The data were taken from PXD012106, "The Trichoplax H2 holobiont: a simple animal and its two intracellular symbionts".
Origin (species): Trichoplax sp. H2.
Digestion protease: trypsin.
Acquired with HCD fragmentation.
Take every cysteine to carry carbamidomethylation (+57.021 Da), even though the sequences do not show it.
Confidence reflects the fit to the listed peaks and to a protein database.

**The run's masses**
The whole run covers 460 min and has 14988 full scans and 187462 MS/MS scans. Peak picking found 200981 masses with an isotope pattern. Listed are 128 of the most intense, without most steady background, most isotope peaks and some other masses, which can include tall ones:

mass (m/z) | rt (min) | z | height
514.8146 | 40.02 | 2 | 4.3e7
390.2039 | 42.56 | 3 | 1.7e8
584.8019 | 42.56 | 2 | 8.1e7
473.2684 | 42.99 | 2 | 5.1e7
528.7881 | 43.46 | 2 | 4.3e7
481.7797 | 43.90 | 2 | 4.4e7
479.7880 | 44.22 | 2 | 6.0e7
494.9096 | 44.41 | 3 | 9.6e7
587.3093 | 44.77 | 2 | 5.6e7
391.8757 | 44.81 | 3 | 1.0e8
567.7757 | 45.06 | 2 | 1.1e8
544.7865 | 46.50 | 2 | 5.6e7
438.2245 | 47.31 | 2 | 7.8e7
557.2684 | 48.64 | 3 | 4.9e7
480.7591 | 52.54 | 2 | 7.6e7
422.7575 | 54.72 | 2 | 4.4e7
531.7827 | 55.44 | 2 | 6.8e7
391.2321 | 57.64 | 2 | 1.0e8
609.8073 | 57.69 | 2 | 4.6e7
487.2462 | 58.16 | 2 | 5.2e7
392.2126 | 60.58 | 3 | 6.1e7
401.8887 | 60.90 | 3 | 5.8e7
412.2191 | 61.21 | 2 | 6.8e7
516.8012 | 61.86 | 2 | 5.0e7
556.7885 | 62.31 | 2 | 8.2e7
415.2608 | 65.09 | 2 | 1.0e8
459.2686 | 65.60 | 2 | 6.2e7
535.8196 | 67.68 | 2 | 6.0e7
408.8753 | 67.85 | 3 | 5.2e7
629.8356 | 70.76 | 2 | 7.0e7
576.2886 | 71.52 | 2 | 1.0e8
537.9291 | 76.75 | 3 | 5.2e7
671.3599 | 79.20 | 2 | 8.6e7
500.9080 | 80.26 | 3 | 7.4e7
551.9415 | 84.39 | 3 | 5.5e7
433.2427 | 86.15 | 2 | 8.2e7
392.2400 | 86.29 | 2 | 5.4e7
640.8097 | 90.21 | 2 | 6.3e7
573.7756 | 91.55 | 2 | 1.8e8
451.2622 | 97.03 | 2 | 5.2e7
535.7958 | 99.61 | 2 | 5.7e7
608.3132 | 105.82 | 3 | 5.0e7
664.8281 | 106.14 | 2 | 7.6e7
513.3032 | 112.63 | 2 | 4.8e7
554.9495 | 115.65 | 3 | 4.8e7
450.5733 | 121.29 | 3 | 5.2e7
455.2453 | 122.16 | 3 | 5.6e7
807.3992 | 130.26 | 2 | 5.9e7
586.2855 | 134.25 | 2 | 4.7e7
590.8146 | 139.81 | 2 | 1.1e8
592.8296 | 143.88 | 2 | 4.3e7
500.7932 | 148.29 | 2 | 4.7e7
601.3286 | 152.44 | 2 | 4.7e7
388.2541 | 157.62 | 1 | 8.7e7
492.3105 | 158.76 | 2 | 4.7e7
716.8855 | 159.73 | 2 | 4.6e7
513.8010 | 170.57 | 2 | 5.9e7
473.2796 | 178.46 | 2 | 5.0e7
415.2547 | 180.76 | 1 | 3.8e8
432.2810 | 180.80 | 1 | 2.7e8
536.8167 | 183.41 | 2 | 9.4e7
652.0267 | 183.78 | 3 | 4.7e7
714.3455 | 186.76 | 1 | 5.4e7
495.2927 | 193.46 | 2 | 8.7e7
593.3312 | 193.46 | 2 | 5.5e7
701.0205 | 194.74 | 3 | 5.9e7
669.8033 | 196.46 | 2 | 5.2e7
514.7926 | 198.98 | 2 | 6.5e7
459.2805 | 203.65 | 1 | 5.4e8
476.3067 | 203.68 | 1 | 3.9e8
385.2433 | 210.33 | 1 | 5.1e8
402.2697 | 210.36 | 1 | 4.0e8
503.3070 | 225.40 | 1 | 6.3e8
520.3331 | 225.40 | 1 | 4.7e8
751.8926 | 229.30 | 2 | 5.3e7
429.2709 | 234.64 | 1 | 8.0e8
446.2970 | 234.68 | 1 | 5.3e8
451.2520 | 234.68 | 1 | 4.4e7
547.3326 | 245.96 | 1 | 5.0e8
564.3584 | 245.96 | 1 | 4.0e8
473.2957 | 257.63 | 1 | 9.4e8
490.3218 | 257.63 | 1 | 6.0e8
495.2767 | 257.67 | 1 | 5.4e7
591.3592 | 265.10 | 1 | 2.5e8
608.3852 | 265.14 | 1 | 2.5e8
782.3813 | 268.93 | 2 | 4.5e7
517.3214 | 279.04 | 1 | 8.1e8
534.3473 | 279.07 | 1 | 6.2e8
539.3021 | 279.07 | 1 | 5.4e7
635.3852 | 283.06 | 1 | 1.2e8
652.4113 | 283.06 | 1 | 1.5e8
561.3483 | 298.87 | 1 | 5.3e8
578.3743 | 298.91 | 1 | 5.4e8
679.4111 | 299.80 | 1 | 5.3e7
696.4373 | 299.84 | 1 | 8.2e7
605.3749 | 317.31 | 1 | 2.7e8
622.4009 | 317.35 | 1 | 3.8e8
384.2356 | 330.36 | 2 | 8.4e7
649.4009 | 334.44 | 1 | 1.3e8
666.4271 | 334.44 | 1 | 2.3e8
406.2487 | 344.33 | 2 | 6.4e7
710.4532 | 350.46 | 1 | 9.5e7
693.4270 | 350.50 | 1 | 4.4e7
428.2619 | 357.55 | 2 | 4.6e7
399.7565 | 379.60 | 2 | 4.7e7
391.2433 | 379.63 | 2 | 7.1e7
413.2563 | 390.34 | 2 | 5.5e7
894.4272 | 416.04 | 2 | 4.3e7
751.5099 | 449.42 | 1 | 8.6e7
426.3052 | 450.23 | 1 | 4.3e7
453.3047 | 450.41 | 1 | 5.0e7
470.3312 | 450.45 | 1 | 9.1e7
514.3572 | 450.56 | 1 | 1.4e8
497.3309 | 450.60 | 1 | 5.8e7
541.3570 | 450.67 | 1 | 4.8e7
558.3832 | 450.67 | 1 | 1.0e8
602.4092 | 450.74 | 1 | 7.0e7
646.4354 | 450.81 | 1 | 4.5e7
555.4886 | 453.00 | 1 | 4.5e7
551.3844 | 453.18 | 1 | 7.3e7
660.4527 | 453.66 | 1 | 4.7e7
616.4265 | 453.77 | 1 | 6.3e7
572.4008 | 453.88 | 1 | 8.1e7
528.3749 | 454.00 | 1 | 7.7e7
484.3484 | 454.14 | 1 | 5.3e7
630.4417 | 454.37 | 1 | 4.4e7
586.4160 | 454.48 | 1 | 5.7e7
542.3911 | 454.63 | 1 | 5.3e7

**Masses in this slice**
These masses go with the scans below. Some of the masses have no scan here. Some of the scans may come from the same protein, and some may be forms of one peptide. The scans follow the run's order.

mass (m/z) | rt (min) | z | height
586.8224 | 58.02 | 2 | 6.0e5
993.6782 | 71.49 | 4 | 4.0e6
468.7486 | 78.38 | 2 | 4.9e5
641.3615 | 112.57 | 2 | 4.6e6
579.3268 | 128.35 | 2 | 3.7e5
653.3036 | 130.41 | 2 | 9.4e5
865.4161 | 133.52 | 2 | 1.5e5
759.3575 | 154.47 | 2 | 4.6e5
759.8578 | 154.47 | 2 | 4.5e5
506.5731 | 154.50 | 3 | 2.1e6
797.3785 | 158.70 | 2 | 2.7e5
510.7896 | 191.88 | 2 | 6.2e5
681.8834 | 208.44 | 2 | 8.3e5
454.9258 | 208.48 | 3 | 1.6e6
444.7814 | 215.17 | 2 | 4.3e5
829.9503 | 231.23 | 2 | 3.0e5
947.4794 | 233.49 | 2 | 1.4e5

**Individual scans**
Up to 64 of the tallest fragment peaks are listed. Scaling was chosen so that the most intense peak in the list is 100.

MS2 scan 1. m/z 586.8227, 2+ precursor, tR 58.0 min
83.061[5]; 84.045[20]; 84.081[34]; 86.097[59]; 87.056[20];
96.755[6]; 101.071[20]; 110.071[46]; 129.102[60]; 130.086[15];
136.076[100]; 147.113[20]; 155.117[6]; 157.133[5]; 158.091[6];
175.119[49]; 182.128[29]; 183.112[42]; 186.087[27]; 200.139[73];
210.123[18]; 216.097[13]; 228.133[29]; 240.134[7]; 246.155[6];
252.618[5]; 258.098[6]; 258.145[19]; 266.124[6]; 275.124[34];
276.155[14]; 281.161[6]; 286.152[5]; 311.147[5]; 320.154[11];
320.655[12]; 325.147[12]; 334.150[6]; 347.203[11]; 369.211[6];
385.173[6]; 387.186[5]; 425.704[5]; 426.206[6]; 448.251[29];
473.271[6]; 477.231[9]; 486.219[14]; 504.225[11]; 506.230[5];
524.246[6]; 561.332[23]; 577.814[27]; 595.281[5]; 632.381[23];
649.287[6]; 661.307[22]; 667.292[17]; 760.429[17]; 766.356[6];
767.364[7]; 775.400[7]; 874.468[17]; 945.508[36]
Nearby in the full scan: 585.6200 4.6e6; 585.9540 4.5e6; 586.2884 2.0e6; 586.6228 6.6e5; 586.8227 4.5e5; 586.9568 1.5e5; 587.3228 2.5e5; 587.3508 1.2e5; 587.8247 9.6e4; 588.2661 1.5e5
Matched peaks:
175.119	y1 +R
246.155	y2 +A
347.203	y3 +T
448.251	y4 +T
561.332	y5 +I
632.381	y6 +A
760.429	y7 +Q
874.468	y8 +N
945.508	y9 +A
228.133	b2 +QV
158.091	y1-NH3
210.123	b2-H2O
281.161	b3-H2O
524.246	b5-NH3
595.281	b6-NH3
101.071	a1
200.139	a2
577.814	precursor-H2O++
84.045	imm(Q-NH3)
86.097	imm(L/I)
87.056	imm(N)
Candidate peptides:
  QVANQAITTAR	almost certain

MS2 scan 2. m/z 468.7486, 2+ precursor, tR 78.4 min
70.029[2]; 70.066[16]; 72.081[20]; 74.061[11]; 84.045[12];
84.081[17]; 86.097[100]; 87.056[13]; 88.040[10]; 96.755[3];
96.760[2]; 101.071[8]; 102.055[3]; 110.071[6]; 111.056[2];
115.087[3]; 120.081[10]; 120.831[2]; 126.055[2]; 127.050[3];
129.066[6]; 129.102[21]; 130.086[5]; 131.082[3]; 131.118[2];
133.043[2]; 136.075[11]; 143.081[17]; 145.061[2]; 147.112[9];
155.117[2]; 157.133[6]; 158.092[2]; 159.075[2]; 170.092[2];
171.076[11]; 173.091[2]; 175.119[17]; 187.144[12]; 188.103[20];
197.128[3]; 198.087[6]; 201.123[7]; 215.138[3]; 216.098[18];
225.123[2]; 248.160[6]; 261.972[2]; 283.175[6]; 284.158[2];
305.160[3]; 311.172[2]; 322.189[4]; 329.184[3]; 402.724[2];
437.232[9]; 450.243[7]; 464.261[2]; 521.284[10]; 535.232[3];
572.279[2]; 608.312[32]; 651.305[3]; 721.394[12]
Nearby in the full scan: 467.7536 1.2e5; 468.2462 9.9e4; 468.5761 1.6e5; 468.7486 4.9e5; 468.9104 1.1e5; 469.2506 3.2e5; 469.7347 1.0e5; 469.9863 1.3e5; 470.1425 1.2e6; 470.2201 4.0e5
Matched peaks:
175.119	y1 +R
322.189	y2 +F
450.243	y3 +Q
521.284	y4 +A
608.312	y5 +S
721.394	y6 +L
216.098	b2 +NT
329.184	b3 +L
158.092	y1-NH3
305.160	y2-NH3
402.724	y7-H2O++
198.087	b2-H2O
311.172	b3-H2O
87.056	a1
188.103	a2
131.082	int SA-CO
159.075	int SA
187.144	int TL-CO
197.128	int TL-H2O
201.123	int LS
215.138	int TL
74.061	imm(T)
84.045	imm(Q-NH3)
86.097	imm(L/I)
101.071	imm(Q)
120.081	imm(F)
Candidate peptides:
  NTLSAQFR	almost certain

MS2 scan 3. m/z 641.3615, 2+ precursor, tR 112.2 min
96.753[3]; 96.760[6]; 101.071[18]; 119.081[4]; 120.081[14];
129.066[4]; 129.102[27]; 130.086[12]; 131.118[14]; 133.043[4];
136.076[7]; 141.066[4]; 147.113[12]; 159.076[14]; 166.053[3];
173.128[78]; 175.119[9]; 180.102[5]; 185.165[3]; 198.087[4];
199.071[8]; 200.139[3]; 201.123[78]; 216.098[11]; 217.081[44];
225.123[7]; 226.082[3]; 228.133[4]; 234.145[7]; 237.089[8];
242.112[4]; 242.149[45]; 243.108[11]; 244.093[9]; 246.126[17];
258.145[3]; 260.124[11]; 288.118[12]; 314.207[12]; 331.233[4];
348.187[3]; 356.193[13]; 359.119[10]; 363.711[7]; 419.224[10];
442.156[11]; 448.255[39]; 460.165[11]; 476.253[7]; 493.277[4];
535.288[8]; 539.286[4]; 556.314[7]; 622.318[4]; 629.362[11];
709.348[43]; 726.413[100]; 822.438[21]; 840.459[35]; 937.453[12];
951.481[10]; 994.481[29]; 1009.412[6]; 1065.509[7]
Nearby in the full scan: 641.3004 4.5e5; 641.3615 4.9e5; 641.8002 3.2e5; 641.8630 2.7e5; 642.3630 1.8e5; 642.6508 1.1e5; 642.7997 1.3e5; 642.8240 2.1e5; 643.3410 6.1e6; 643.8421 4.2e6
Matched peaks:
147.113	y1 +K
234.145	y2 +S
348.187	y3 +N
419.224	y4 +A
629.362	y6 +PL
726.413	y7 +P
363.711	y7++
840.459	y8 +N
201.123	b2 +TV
314.207	b3 +L
129.102	y1-H2O
130.086	y1-NH3
951.481	y9-NH3
476.253	y9-NH3++
539.286	b5-NH3
173.128	a2
242.149	int LQ
243.108	int QN
356.193	int LQN
493.277	int PPLAN
101.071	imm(Q)
Candidate peptides:
  TVLQNPPLANSK	almost certain

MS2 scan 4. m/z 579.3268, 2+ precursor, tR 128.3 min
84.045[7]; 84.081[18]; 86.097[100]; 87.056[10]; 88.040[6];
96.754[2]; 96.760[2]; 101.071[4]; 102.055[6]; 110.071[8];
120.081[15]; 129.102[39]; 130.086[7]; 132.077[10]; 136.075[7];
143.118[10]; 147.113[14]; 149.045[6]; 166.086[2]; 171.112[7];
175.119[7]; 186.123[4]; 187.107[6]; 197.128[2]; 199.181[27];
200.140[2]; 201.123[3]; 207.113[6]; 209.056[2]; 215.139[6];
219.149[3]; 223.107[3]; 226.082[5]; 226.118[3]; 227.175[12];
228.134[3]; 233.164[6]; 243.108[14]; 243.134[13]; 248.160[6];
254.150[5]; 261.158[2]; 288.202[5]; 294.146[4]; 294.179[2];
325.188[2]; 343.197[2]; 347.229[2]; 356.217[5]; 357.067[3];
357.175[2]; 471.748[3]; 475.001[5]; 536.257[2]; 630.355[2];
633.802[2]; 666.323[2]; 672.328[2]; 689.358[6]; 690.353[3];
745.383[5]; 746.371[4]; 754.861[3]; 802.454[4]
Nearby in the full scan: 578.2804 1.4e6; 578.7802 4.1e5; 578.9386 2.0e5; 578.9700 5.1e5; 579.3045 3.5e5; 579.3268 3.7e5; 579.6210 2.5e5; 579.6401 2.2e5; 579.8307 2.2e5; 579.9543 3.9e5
Matched peaks:
147.113	y1 +K
248.160	y2 +T
347.229	y3 +V
802.454	y7
243.108	b2 +NQ
129.102	y1-H2O
130.086	y1-NH3
226.082	b2-NH3
87.056	a1
357.175	int IQD
84.045	imm(Q-NH3)
84.081	imm(K-NH3)
86.097	imm(L/I)
88.040	imm(D)
101.071	imm(Q)
Candidate peptides:
  NQIQDIVVTK	highly likely

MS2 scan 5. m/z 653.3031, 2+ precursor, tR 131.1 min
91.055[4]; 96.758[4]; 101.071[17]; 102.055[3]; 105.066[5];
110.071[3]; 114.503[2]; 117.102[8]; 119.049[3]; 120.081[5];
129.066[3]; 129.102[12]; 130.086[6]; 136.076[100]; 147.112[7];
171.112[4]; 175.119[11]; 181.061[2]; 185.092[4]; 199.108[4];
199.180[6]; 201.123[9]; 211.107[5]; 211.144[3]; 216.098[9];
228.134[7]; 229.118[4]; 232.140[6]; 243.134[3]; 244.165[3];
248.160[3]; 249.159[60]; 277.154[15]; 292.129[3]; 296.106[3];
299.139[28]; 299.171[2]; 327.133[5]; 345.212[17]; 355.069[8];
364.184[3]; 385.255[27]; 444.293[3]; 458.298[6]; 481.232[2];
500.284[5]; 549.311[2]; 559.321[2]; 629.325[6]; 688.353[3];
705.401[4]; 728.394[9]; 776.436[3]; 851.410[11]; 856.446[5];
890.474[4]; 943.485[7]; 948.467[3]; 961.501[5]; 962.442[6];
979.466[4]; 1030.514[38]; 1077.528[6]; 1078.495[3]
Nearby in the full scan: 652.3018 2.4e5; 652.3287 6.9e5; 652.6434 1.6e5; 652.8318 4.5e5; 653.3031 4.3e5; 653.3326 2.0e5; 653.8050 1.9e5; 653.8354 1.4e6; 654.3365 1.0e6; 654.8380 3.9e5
Matched peaks:
147.112	y1 +K
248.160	y2 +T
345.212	y3 +P
458.298	y4 +L
688.353	y6 +DD
851.410	y7 +Y
979.466	y8 +Q
327.133	b2 +YY
129.102	y1-H2O
130.086	y1-NH3
962.442	y8-NH3
481.232	y8-H2O++
299.139	a2
101.071	imm(Q)
136.076	imm(Y)
Candidate peptides:
  YYQYDDLPTK	almost certain
Another precursor seems to contribute: YISSQVEDPIR [z=2] - y1 175.119, b2 277.154, b3 364.184, y3 385.255, y4 500.284, y5 629.325, y6 728.394, y7 856.446, y8 943.485, y9 1030.514

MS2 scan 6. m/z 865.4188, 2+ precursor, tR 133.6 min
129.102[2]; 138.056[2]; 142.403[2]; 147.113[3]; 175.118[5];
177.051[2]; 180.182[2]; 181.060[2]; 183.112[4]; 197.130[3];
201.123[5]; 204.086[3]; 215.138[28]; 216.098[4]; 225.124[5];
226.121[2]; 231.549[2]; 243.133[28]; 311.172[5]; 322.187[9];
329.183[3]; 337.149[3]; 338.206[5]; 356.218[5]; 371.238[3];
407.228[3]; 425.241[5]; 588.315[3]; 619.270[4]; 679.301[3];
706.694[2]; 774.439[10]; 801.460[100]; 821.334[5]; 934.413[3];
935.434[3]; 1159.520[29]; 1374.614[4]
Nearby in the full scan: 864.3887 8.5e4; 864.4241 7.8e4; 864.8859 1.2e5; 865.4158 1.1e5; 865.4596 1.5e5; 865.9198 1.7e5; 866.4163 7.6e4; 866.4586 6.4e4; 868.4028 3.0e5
Matched peaks:
147.113	y1 +K
619.270	y5
821.334	y7 +SD
934.413	y8 +L
1159.520	y10 +PQ
1374.614	y12 +SQ
243.133	b2 +EI
356.218	b3 +L
129.102	y1-H2O
679.301	y12-NH3++
225.124	b2-H2O
338.206	b3-H2O
425.241	b4-H2O
215.138	a2
183.112	int LS-H2O
201.123	int LS
216.098	int SQ
226.121	int QP
311.172	int LSQ-H2O
329.183	int LSQ
Candidate peptides:
  EILSQPQLSDENNDK	almost certain

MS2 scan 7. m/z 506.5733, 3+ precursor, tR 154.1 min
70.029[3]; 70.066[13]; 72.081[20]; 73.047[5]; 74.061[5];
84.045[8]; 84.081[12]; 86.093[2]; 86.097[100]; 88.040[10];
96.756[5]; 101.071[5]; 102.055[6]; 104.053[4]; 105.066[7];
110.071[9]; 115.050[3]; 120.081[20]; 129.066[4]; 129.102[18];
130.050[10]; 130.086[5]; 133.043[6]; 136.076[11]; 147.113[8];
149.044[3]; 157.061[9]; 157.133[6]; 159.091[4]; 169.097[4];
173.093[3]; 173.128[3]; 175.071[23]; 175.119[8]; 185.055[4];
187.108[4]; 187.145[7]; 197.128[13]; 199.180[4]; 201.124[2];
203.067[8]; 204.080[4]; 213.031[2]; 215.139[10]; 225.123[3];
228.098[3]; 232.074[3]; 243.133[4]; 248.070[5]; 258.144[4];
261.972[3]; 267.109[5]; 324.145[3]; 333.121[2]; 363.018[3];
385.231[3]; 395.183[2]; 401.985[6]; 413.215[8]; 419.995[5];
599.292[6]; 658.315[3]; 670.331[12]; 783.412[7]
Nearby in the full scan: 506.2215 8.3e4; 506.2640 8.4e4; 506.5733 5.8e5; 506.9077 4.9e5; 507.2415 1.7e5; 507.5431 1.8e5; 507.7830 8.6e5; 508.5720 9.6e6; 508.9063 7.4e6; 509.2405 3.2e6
Matched peaks:
147.113	y1 +K
74.061	y1++
413.215	y3 +HE
599.292	y4 +W
670.331	y5 +A
783.412	y6 +L
658.315	y11++
203.067	b2 +DS
129.102	y1-H2O
130.086	y1-NH3
258.144	y2-H2O
185.055	b2-H2O
88.040	a1
175.071	a2
173.093	int AT
187.145	int TL-CO
197.128	int TL-H2O
204.080	int CA-CO
215.139	int TL
232.074	int CA
248.070	int SC
267.109	int HE
324.145	int WH
333.121	int CAT
395.183	int AWH
84.045	imm(E-H2O)
84.081	imm(K-NH3)
86.097	imm(L/I)
102.055	imm(E)
110.071	imm(H)
133.043	imm(C(cam))
159.091	imm(W)
Candidate peptides:
  DSSCATLLAWHEK	almost certain

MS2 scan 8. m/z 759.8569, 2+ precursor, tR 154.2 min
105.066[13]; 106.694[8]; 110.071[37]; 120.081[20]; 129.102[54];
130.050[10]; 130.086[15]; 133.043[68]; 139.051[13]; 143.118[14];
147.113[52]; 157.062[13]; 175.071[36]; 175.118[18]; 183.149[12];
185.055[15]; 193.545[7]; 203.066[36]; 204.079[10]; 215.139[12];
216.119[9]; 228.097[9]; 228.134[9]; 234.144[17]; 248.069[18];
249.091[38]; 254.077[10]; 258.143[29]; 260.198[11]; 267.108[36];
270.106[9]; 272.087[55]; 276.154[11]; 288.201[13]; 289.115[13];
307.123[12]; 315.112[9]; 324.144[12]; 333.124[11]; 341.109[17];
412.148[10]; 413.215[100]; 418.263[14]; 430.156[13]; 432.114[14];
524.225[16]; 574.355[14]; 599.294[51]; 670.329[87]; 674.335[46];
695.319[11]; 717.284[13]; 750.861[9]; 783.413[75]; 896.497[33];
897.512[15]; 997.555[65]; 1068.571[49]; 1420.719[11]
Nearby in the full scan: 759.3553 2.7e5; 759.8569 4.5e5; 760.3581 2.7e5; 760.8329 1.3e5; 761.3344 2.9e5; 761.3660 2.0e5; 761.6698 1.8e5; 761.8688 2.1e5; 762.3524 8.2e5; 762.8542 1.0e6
Matched peaks:
147.113	y1 +K
276.154	y2 +E
413.215	y3 +H
599.294	y4 +W
670.329	y5 +A
783.413	y6 +L
896.497	y7 +L
203.066	b2 +DS
129.102	y1-H2O
130.086	y1-NH3
258.143	y2-H2O
185.055	b2-H2O
272.087	b3-H2O
432.114	b4-H2O
717.284	b7-H2O
175.071	a2
215.139	int TL
248.069	int SC
267.108	int HE
315.112	int CAT-H2O
324.144	int WH
333.124	int CAT
524.225	int AWHE
110.071	imm(H)
133.043	imm(C(cam))
Candidate peptides:
  DSSCATLLAWHEK isolated at M+1	almost certain

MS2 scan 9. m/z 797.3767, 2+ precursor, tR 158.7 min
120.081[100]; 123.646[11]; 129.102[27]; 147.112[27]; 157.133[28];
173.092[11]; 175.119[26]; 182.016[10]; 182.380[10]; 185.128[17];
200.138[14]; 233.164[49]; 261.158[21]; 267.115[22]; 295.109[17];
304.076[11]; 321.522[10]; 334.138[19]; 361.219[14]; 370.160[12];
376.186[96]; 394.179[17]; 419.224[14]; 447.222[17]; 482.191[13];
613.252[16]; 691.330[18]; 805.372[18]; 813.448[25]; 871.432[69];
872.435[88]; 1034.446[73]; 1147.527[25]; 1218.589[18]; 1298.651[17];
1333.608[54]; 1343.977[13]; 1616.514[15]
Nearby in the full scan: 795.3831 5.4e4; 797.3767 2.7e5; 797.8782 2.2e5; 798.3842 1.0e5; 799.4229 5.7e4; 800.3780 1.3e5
Matched peaks:
175.119	y1 +R
361.219	y3 +SV
691.330	y6 +SNE
805.372	y7 +N
1034.446	y9 +DN
1147.527	y10 +L
1218.589	y11 +A
1333.608	y12 +D
261.158	b2 +IF
376.186	b3 +D
447.222	b4 +A
233.164	a2
419.224	a4
157.133	int AL-CO
185.128	int AL
334.138	int FDA
120.081	imm(F)
Candidate peptides:
  IFDALDNNSNESVR	almost certain

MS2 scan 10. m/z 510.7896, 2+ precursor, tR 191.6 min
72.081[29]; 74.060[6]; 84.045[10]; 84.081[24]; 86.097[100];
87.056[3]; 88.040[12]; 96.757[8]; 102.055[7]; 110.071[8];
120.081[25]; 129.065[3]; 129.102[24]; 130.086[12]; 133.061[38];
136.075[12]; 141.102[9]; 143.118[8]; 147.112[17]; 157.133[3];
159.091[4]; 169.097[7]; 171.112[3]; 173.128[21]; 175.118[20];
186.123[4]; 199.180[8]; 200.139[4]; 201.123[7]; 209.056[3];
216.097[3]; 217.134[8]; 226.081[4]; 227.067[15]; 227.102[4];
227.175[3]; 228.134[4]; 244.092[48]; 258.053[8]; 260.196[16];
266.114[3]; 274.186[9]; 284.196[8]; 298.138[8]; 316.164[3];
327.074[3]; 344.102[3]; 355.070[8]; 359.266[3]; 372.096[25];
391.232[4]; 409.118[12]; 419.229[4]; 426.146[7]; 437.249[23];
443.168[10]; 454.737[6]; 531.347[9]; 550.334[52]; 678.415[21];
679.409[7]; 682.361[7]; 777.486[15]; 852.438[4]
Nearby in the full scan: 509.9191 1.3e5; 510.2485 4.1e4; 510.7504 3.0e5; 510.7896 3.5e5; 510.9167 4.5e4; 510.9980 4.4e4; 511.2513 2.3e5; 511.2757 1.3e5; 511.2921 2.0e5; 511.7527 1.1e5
Matched peaks:
147.112	y1 +K
260.196	y2 +L
359.266	y3 +V
531.347	y5 +TA
678.415	y6 +F
777.486	y7 +V
244.092	b2 +DQ
129.102	y1-H2O
130.086	y1-NH3
226.081	b2-H2O
227.067	b2-NH3
88.040	a1
216.097	a2
143.118	int AV-CO
171.112	int AV
200.139	int QV-CO
228.134	int QV
284.196	int AVL
419.229	int VFTA
72.081	imm(V)
74.060	imm(T)
84.045	imm(Q-NH3)
84.081	imm(K-NH3)
86.097	imm(L/I)
120.081	imm(F)
Candidate peptides:
  DQVFTAVLK	almost certain

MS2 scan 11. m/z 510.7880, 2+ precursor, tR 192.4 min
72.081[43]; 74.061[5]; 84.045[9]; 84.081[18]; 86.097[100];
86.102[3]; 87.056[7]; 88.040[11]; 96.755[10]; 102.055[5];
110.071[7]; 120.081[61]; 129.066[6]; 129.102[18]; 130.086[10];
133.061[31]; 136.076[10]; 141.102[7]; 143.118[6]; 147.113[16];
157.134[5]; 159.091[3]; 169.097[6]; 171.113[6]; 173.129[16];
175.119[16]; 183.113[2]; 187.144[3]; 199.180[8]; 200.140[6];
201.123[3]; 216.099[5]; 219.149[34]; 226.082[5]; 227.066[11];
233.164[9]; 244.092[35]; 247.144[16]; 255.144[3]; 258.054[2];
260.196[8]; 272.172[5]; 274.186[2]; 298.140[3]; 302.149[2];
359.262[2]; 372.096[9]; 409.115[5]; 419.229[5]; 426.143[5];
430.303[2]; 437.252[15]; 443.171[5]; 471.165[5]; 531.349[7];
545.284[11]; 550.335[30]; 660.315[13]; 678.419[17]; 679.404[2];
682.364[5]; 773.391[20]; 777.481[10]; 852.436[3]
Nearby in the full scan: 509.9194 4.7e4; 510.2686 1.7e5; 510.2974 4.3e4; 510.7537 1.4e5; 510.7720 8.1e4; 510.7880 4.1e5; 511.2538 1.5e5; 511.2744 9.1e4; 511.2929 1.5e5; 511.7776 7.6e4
The same precursor as scan 10. The peaks in common include that scan's b2, y1, y2, y3, y5, y6 and y7.
Matched peaks:
147.113	y1 +K
260.196	y2 +L
359.262	y3 +V
430.303	y4 +A
531.349	y5 +T
678.419	y6 +F
777.481	y7 +V
244.092	b2 +DQ
129.102	y1-H2O
130.086	y1-NH3
226.082	b2-H2O
227.066	b2-NH3
88.040	a1
216.099	a2
143.118	int AV-CO
171.113	int AV
219.149	int VF-CO
247.144	int VF
419.229	int VFTA
72.081	imm(V)
74.061	imm(T)
84.045	imm(Q-NH3)
84.081	imm(K-NH3)
86.097	imm(L/I)
120.081	imm(F)
Candidate peptides:
  DQVFTAVLK	almost certain

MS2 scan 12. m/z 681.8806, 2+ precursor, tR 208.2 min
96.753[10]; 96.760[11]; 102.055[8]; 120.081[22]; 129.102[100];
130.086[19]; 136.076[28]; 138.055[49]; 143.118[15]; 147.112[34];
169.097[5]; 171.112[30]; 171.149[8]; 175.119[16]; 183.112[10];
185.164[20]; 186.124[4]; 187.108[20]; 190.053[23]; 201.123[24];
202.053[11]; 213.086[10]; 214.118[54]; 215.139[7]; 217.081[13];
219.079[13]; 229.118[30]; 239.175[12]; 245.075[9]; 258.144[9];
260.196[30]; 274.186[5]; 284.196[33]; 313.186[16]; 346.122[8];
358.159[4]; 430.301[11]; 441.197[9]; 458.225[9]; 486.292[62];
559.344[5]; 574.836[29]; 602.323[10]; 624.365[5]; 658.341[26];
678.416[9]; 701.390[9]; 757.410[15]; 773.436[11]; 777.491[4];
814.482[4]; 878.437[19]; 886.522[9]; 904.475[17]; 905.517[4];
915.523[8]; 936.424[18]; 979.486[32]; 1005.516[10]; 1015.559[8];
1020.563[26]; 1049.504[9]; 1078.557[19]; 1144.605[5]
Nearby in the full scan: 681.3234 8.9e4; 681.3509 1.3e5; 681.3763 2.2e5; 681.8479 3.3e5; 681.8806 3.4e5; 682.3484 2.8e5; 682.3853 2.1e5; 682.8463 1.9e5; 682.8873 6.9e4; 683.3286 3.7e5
Relative to scan 10, this peptide measures about 342.18 Da heavier. The peaks in common include scan 10's y1, y2, y6 and y7.
Matched peaks:
147.112	y1 +K
260.196	y2 +L
430.301	y4 +AV
678.416	y6 +FT
777.491	y7 +V
1020.563	y9 +DQ
574.836	y10++ +K
624.365	y11++ +V
458.225	b4
129.102	y1-H2O
130.086	y1-NH3
441.197	b4-NH3
187.108	a2
284.196	int AVL
120.081	imm(F)
Candidate peptides:
  DVKDQVFTAVLK	highly likely
Another precursor seems to contribute: LDETFVGDPLEK [z=2] - b2 229.118, b3 358.159, y4 486.292, y6 658.341, y7 757.410, y8 904.475, y9 1005.516

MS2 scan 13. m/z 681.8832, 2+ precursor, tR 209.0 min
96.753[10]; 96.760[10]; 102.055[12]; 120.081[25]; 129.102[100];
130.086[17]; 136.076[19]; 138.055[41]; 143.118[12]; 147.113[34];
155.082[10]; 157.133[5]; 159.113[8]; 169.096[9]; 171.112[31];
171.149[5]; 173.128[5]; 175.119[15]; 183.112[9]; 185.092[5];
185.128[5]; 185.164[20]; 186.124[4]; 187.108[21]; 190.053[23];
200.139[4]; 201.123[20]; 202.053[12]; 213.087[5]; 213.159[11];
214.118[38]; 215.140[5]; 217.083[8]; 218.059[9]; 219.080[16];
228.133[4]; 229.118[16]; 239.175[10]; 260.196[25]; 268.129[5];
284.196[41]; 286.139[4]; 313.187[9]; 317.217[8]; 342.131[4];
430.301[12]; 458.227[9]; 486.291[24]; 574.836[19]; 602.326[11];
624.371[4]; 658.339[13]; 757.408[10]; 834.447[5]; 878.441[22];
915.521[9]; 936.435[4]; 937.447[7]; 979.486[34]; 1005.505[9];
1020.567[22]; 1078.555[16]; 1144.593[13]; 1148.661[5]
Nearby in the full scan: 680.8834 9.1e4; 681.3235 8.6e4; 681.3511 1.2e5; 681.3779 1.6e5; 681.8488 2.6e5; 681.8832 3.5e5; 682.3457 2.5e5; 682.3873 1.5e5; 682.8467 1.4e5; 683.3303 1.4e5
The same precursor as scan 12. Recurring here: scan 12's b4, y1, y2, y4, y9, y10++ and y11++.
Matched peaks:
147.113	y1 +K
260.196	y2 +L
430.301	y4 +AV
1020.567	y9
1148.661	y10 +K
574.836	y10++
624.371	y11++ +V
458.227	b4
129.102	y1-H2O
130.086	y1-NH3
187.108	a2
284.196	int AVL
120.081	imm(F)
Candidate peptides:
  DVKDQVFTAVLK	highly likely

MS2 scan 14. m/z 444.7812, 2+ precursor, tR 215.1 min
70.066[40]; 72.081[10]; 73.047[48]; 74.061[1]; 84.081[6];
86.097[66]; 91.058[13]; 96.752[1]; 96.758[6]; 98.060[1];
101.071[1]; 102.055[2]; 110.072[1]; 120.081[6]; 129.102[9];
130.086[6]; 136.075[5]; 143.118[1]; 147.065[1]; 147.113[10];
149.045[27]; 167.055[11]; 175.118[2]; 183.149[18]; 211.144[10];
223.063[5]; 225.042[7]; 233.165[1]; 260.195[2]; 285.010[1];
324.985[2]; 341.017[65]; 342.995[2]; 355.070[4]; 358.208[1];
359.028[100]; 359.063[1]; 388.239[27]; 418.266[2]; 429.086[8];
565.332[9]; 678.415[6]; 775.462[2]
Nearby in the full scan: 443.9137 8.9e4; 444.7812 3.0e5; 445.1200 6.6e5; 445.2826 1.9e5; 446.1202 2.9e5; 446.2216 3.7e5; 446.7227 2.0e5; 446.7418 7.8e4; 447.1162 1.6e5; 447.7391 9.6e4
Matched peaks:
147.113	y1 +K
260.195	y2 +L
418.266	y4 +SA
565.332	y5 +F
678.415	y6 +L
775.462	y7 +P
388.239	y7++
211.144	b2 +LP
129.102	y1-H2O
130.086	y1-NH3
183.149	a2
70.066	imm(P)
84.081	imm(K-NH3)
86.097	imm(L/I)
120.081	imm(F)
Candidate peptides:
  LPLFSALK	almost certain

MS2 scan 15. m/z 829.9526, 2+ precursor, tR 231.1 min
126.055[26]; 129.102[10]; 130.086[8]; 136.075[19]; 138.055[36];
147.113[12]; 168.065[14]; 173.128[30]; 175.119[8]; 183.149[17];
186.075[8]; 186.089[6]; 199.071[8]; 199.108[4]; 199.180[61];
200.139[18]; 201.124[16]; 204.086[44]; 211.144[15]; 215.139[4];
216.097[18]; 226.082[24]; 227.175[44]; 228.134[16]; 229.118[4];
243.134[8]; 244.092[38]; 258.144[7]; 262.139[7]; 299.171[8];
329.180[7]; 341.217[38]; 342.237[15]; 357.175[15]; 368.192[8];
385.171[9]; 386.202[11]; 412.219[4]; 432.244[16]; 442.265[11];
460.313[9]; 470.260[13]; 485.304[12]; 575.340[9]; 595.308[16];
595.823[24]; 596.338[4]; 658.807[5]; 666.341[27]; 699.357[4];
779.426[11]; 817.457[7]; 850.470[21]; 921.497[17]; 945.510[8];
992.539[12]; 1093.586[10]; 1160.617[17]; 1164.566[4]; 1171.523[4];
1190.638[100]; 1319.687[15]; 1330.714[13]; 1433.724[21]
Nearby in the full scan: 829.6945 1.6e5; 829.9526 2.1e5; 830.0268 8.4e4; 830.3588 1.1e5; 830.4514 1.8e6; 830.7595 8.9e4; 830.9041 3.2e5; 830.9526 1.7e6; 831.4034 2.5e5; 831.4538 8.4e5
Matched peaks:
147.113	y1 +K
460.313	y4 +TLV
575.340	y5 +D
817.457	y7 +EI
945.510	y8 +Q
1160.617	y10 +SQ
1330.714	y12 +GL
201.124	b2 +SI
329.180	b3 +Q
386.202	b4 +G
129.102	y1-H2O
130.086	y1-NH3
342.237	y3-NH3
368.192	b4-H2O
173.128	a2
Candidate peptides:
  SIQGLSQQEIDTLVK	almost certain

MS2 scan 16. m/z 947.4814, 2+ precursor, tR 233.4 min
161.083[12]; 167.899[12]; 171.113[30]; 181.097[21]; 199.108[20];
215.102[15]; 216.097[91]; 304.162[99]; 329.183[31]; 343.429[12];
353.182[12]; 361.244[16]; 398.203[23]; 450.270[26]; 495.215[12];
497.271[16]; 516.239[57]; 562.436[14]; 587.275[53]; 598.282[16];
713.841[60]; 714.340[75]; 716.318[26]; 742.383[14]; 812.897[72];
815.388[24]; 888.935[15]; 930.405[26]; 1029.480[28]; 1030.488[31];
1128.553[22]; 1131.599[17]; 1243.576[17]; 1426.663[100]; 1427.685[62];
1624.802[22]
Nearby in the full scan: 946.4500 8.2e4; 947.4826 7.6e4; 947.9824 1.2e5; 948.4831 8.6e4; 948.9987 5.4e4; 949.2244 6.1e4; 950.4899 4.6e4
Matched peaks:
304.162	y2 +ER
516.239	y4 +PD
587.275	y5 +A
716.318	y6 +E
815.388	y7 +V
930.405	y8 +D
1029.480	y9 +V
1128.553	y10 +V
1426.663	y13 +PSN
713.841	y13++
1624.802	y15 +PT
812.897	y15++
888.935	y17-H2O++
450.270	b5-H2O
171.113	int GL
181.097	int PT-H2O
199.108	int PT
215.102	int VD
398.203	int PSNV
497.271	int PSNVV
714.340	y13++ isotope
1030.488	y9 isotope
Candidate peptides:
  VGLPTPSNVVDVEAPDER	almost certain

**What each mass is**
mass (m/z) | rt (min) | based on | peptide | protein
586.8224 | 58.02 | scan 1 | QVANQAITTAR | Prominin-like protein (B3S357)
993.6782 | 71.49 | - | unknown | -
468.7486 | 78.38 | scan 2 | NTLSAQFR | Actin-related protein 2/3 complex subunit 5 (B3RPC6)
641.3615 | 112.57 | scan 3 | TVLQNPPLANSK | Actin-related protein 2/3 complex subunit 5 (B3RPC6)
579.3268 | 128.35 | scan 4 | NQIQDIVVTK | Prominin-like protein (B3S357)
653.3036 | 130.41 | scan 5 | YYQYDDLPTK | Calcineurin-like phosphoesterase domain-containing protein (B3RMI5)
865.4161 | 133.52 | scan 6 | EILSQPQLSDENNDK | Nuclear pore complex protein (B3S317)
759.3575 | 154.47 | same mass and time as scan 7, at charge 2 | DSSCATLLAWHEK | Actin-related protein 2/3 complex subunit 5 (B3RPC6)
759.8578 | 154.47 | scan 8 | DSSCATLLAWHEK isolated at M+1 | Actin-related protein 2/3 complex subunit 5 (B3RPC6)
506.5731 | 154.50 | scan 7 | DSSCATLLAWHEK | Actin-related protein 2/3 complex subunit 5 (B3RPC6)
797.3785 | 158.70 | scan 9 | IFDALDNNSNESVR | Nuclear pore complex protein (B3S317)
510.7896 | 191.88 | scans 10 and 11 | DQVFTAVLK | Actin-related protein 2/3 complex subunit 5 (B3RPC6)
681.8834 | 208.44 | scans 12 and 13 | DVKDQVFTAVLK | Actin-related protein 2/3 complex subunit 5 (B3RPC6)
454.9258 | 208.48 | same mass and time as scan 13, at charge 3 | DVKDQVFTAVLK | Actin-related protein 2/3 complex subunit 5 (B3RPC6)
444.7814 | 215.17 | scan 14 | LPLFSALK | Calcineurin-like phosphoesterase domain-containing protein (B3RMI5)
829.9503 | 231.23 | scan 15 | SIQGLSQQEIDTLVK | Actin-related protein 2/3 complex subunit 5 (B3RPC6)
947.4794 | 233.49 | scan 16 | VGLPTPSNVVDVEAPDER | Prominin-like protein (B3S357)

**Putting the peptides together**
- Scans 1, 4 and 16: 3 peptides of Prominin-like protein (TRIADDRAFT_58605, B3S357, Trichoplax adhaerens). These scans cover residues 230-239, 388-398 and 1059-1076 of its 1359 residues.
- Scans 2, 3, 7, 8, 10, 11, 12, 13 and 15: 6 peptides of Actin-related protein 2/3 complex subunit 5 (TRIADDRAFT_53486, B3RPC6, Trichoplax adhaerens). These scans cover residues 4-11, 51-74, 87-101 and 112-124 of its 144 residues.
- Scans 5 and 14: 2 peptides of Calcineurin-like phosphoesterase domain-containing protein (TRIADDRAFT_21553, B3RMI5, Trichoplax adhaerens). These scans cover residues 215-222 and 278-287 of its 291 residues.
- Scans 6 and 9: 2 peptides of Nuclear pore complex protein (TRIADDRAFT_28194, B3S317, Trichoplax adhaerens). These scans cover residues 245-258 and 578-592 of its 592 residues.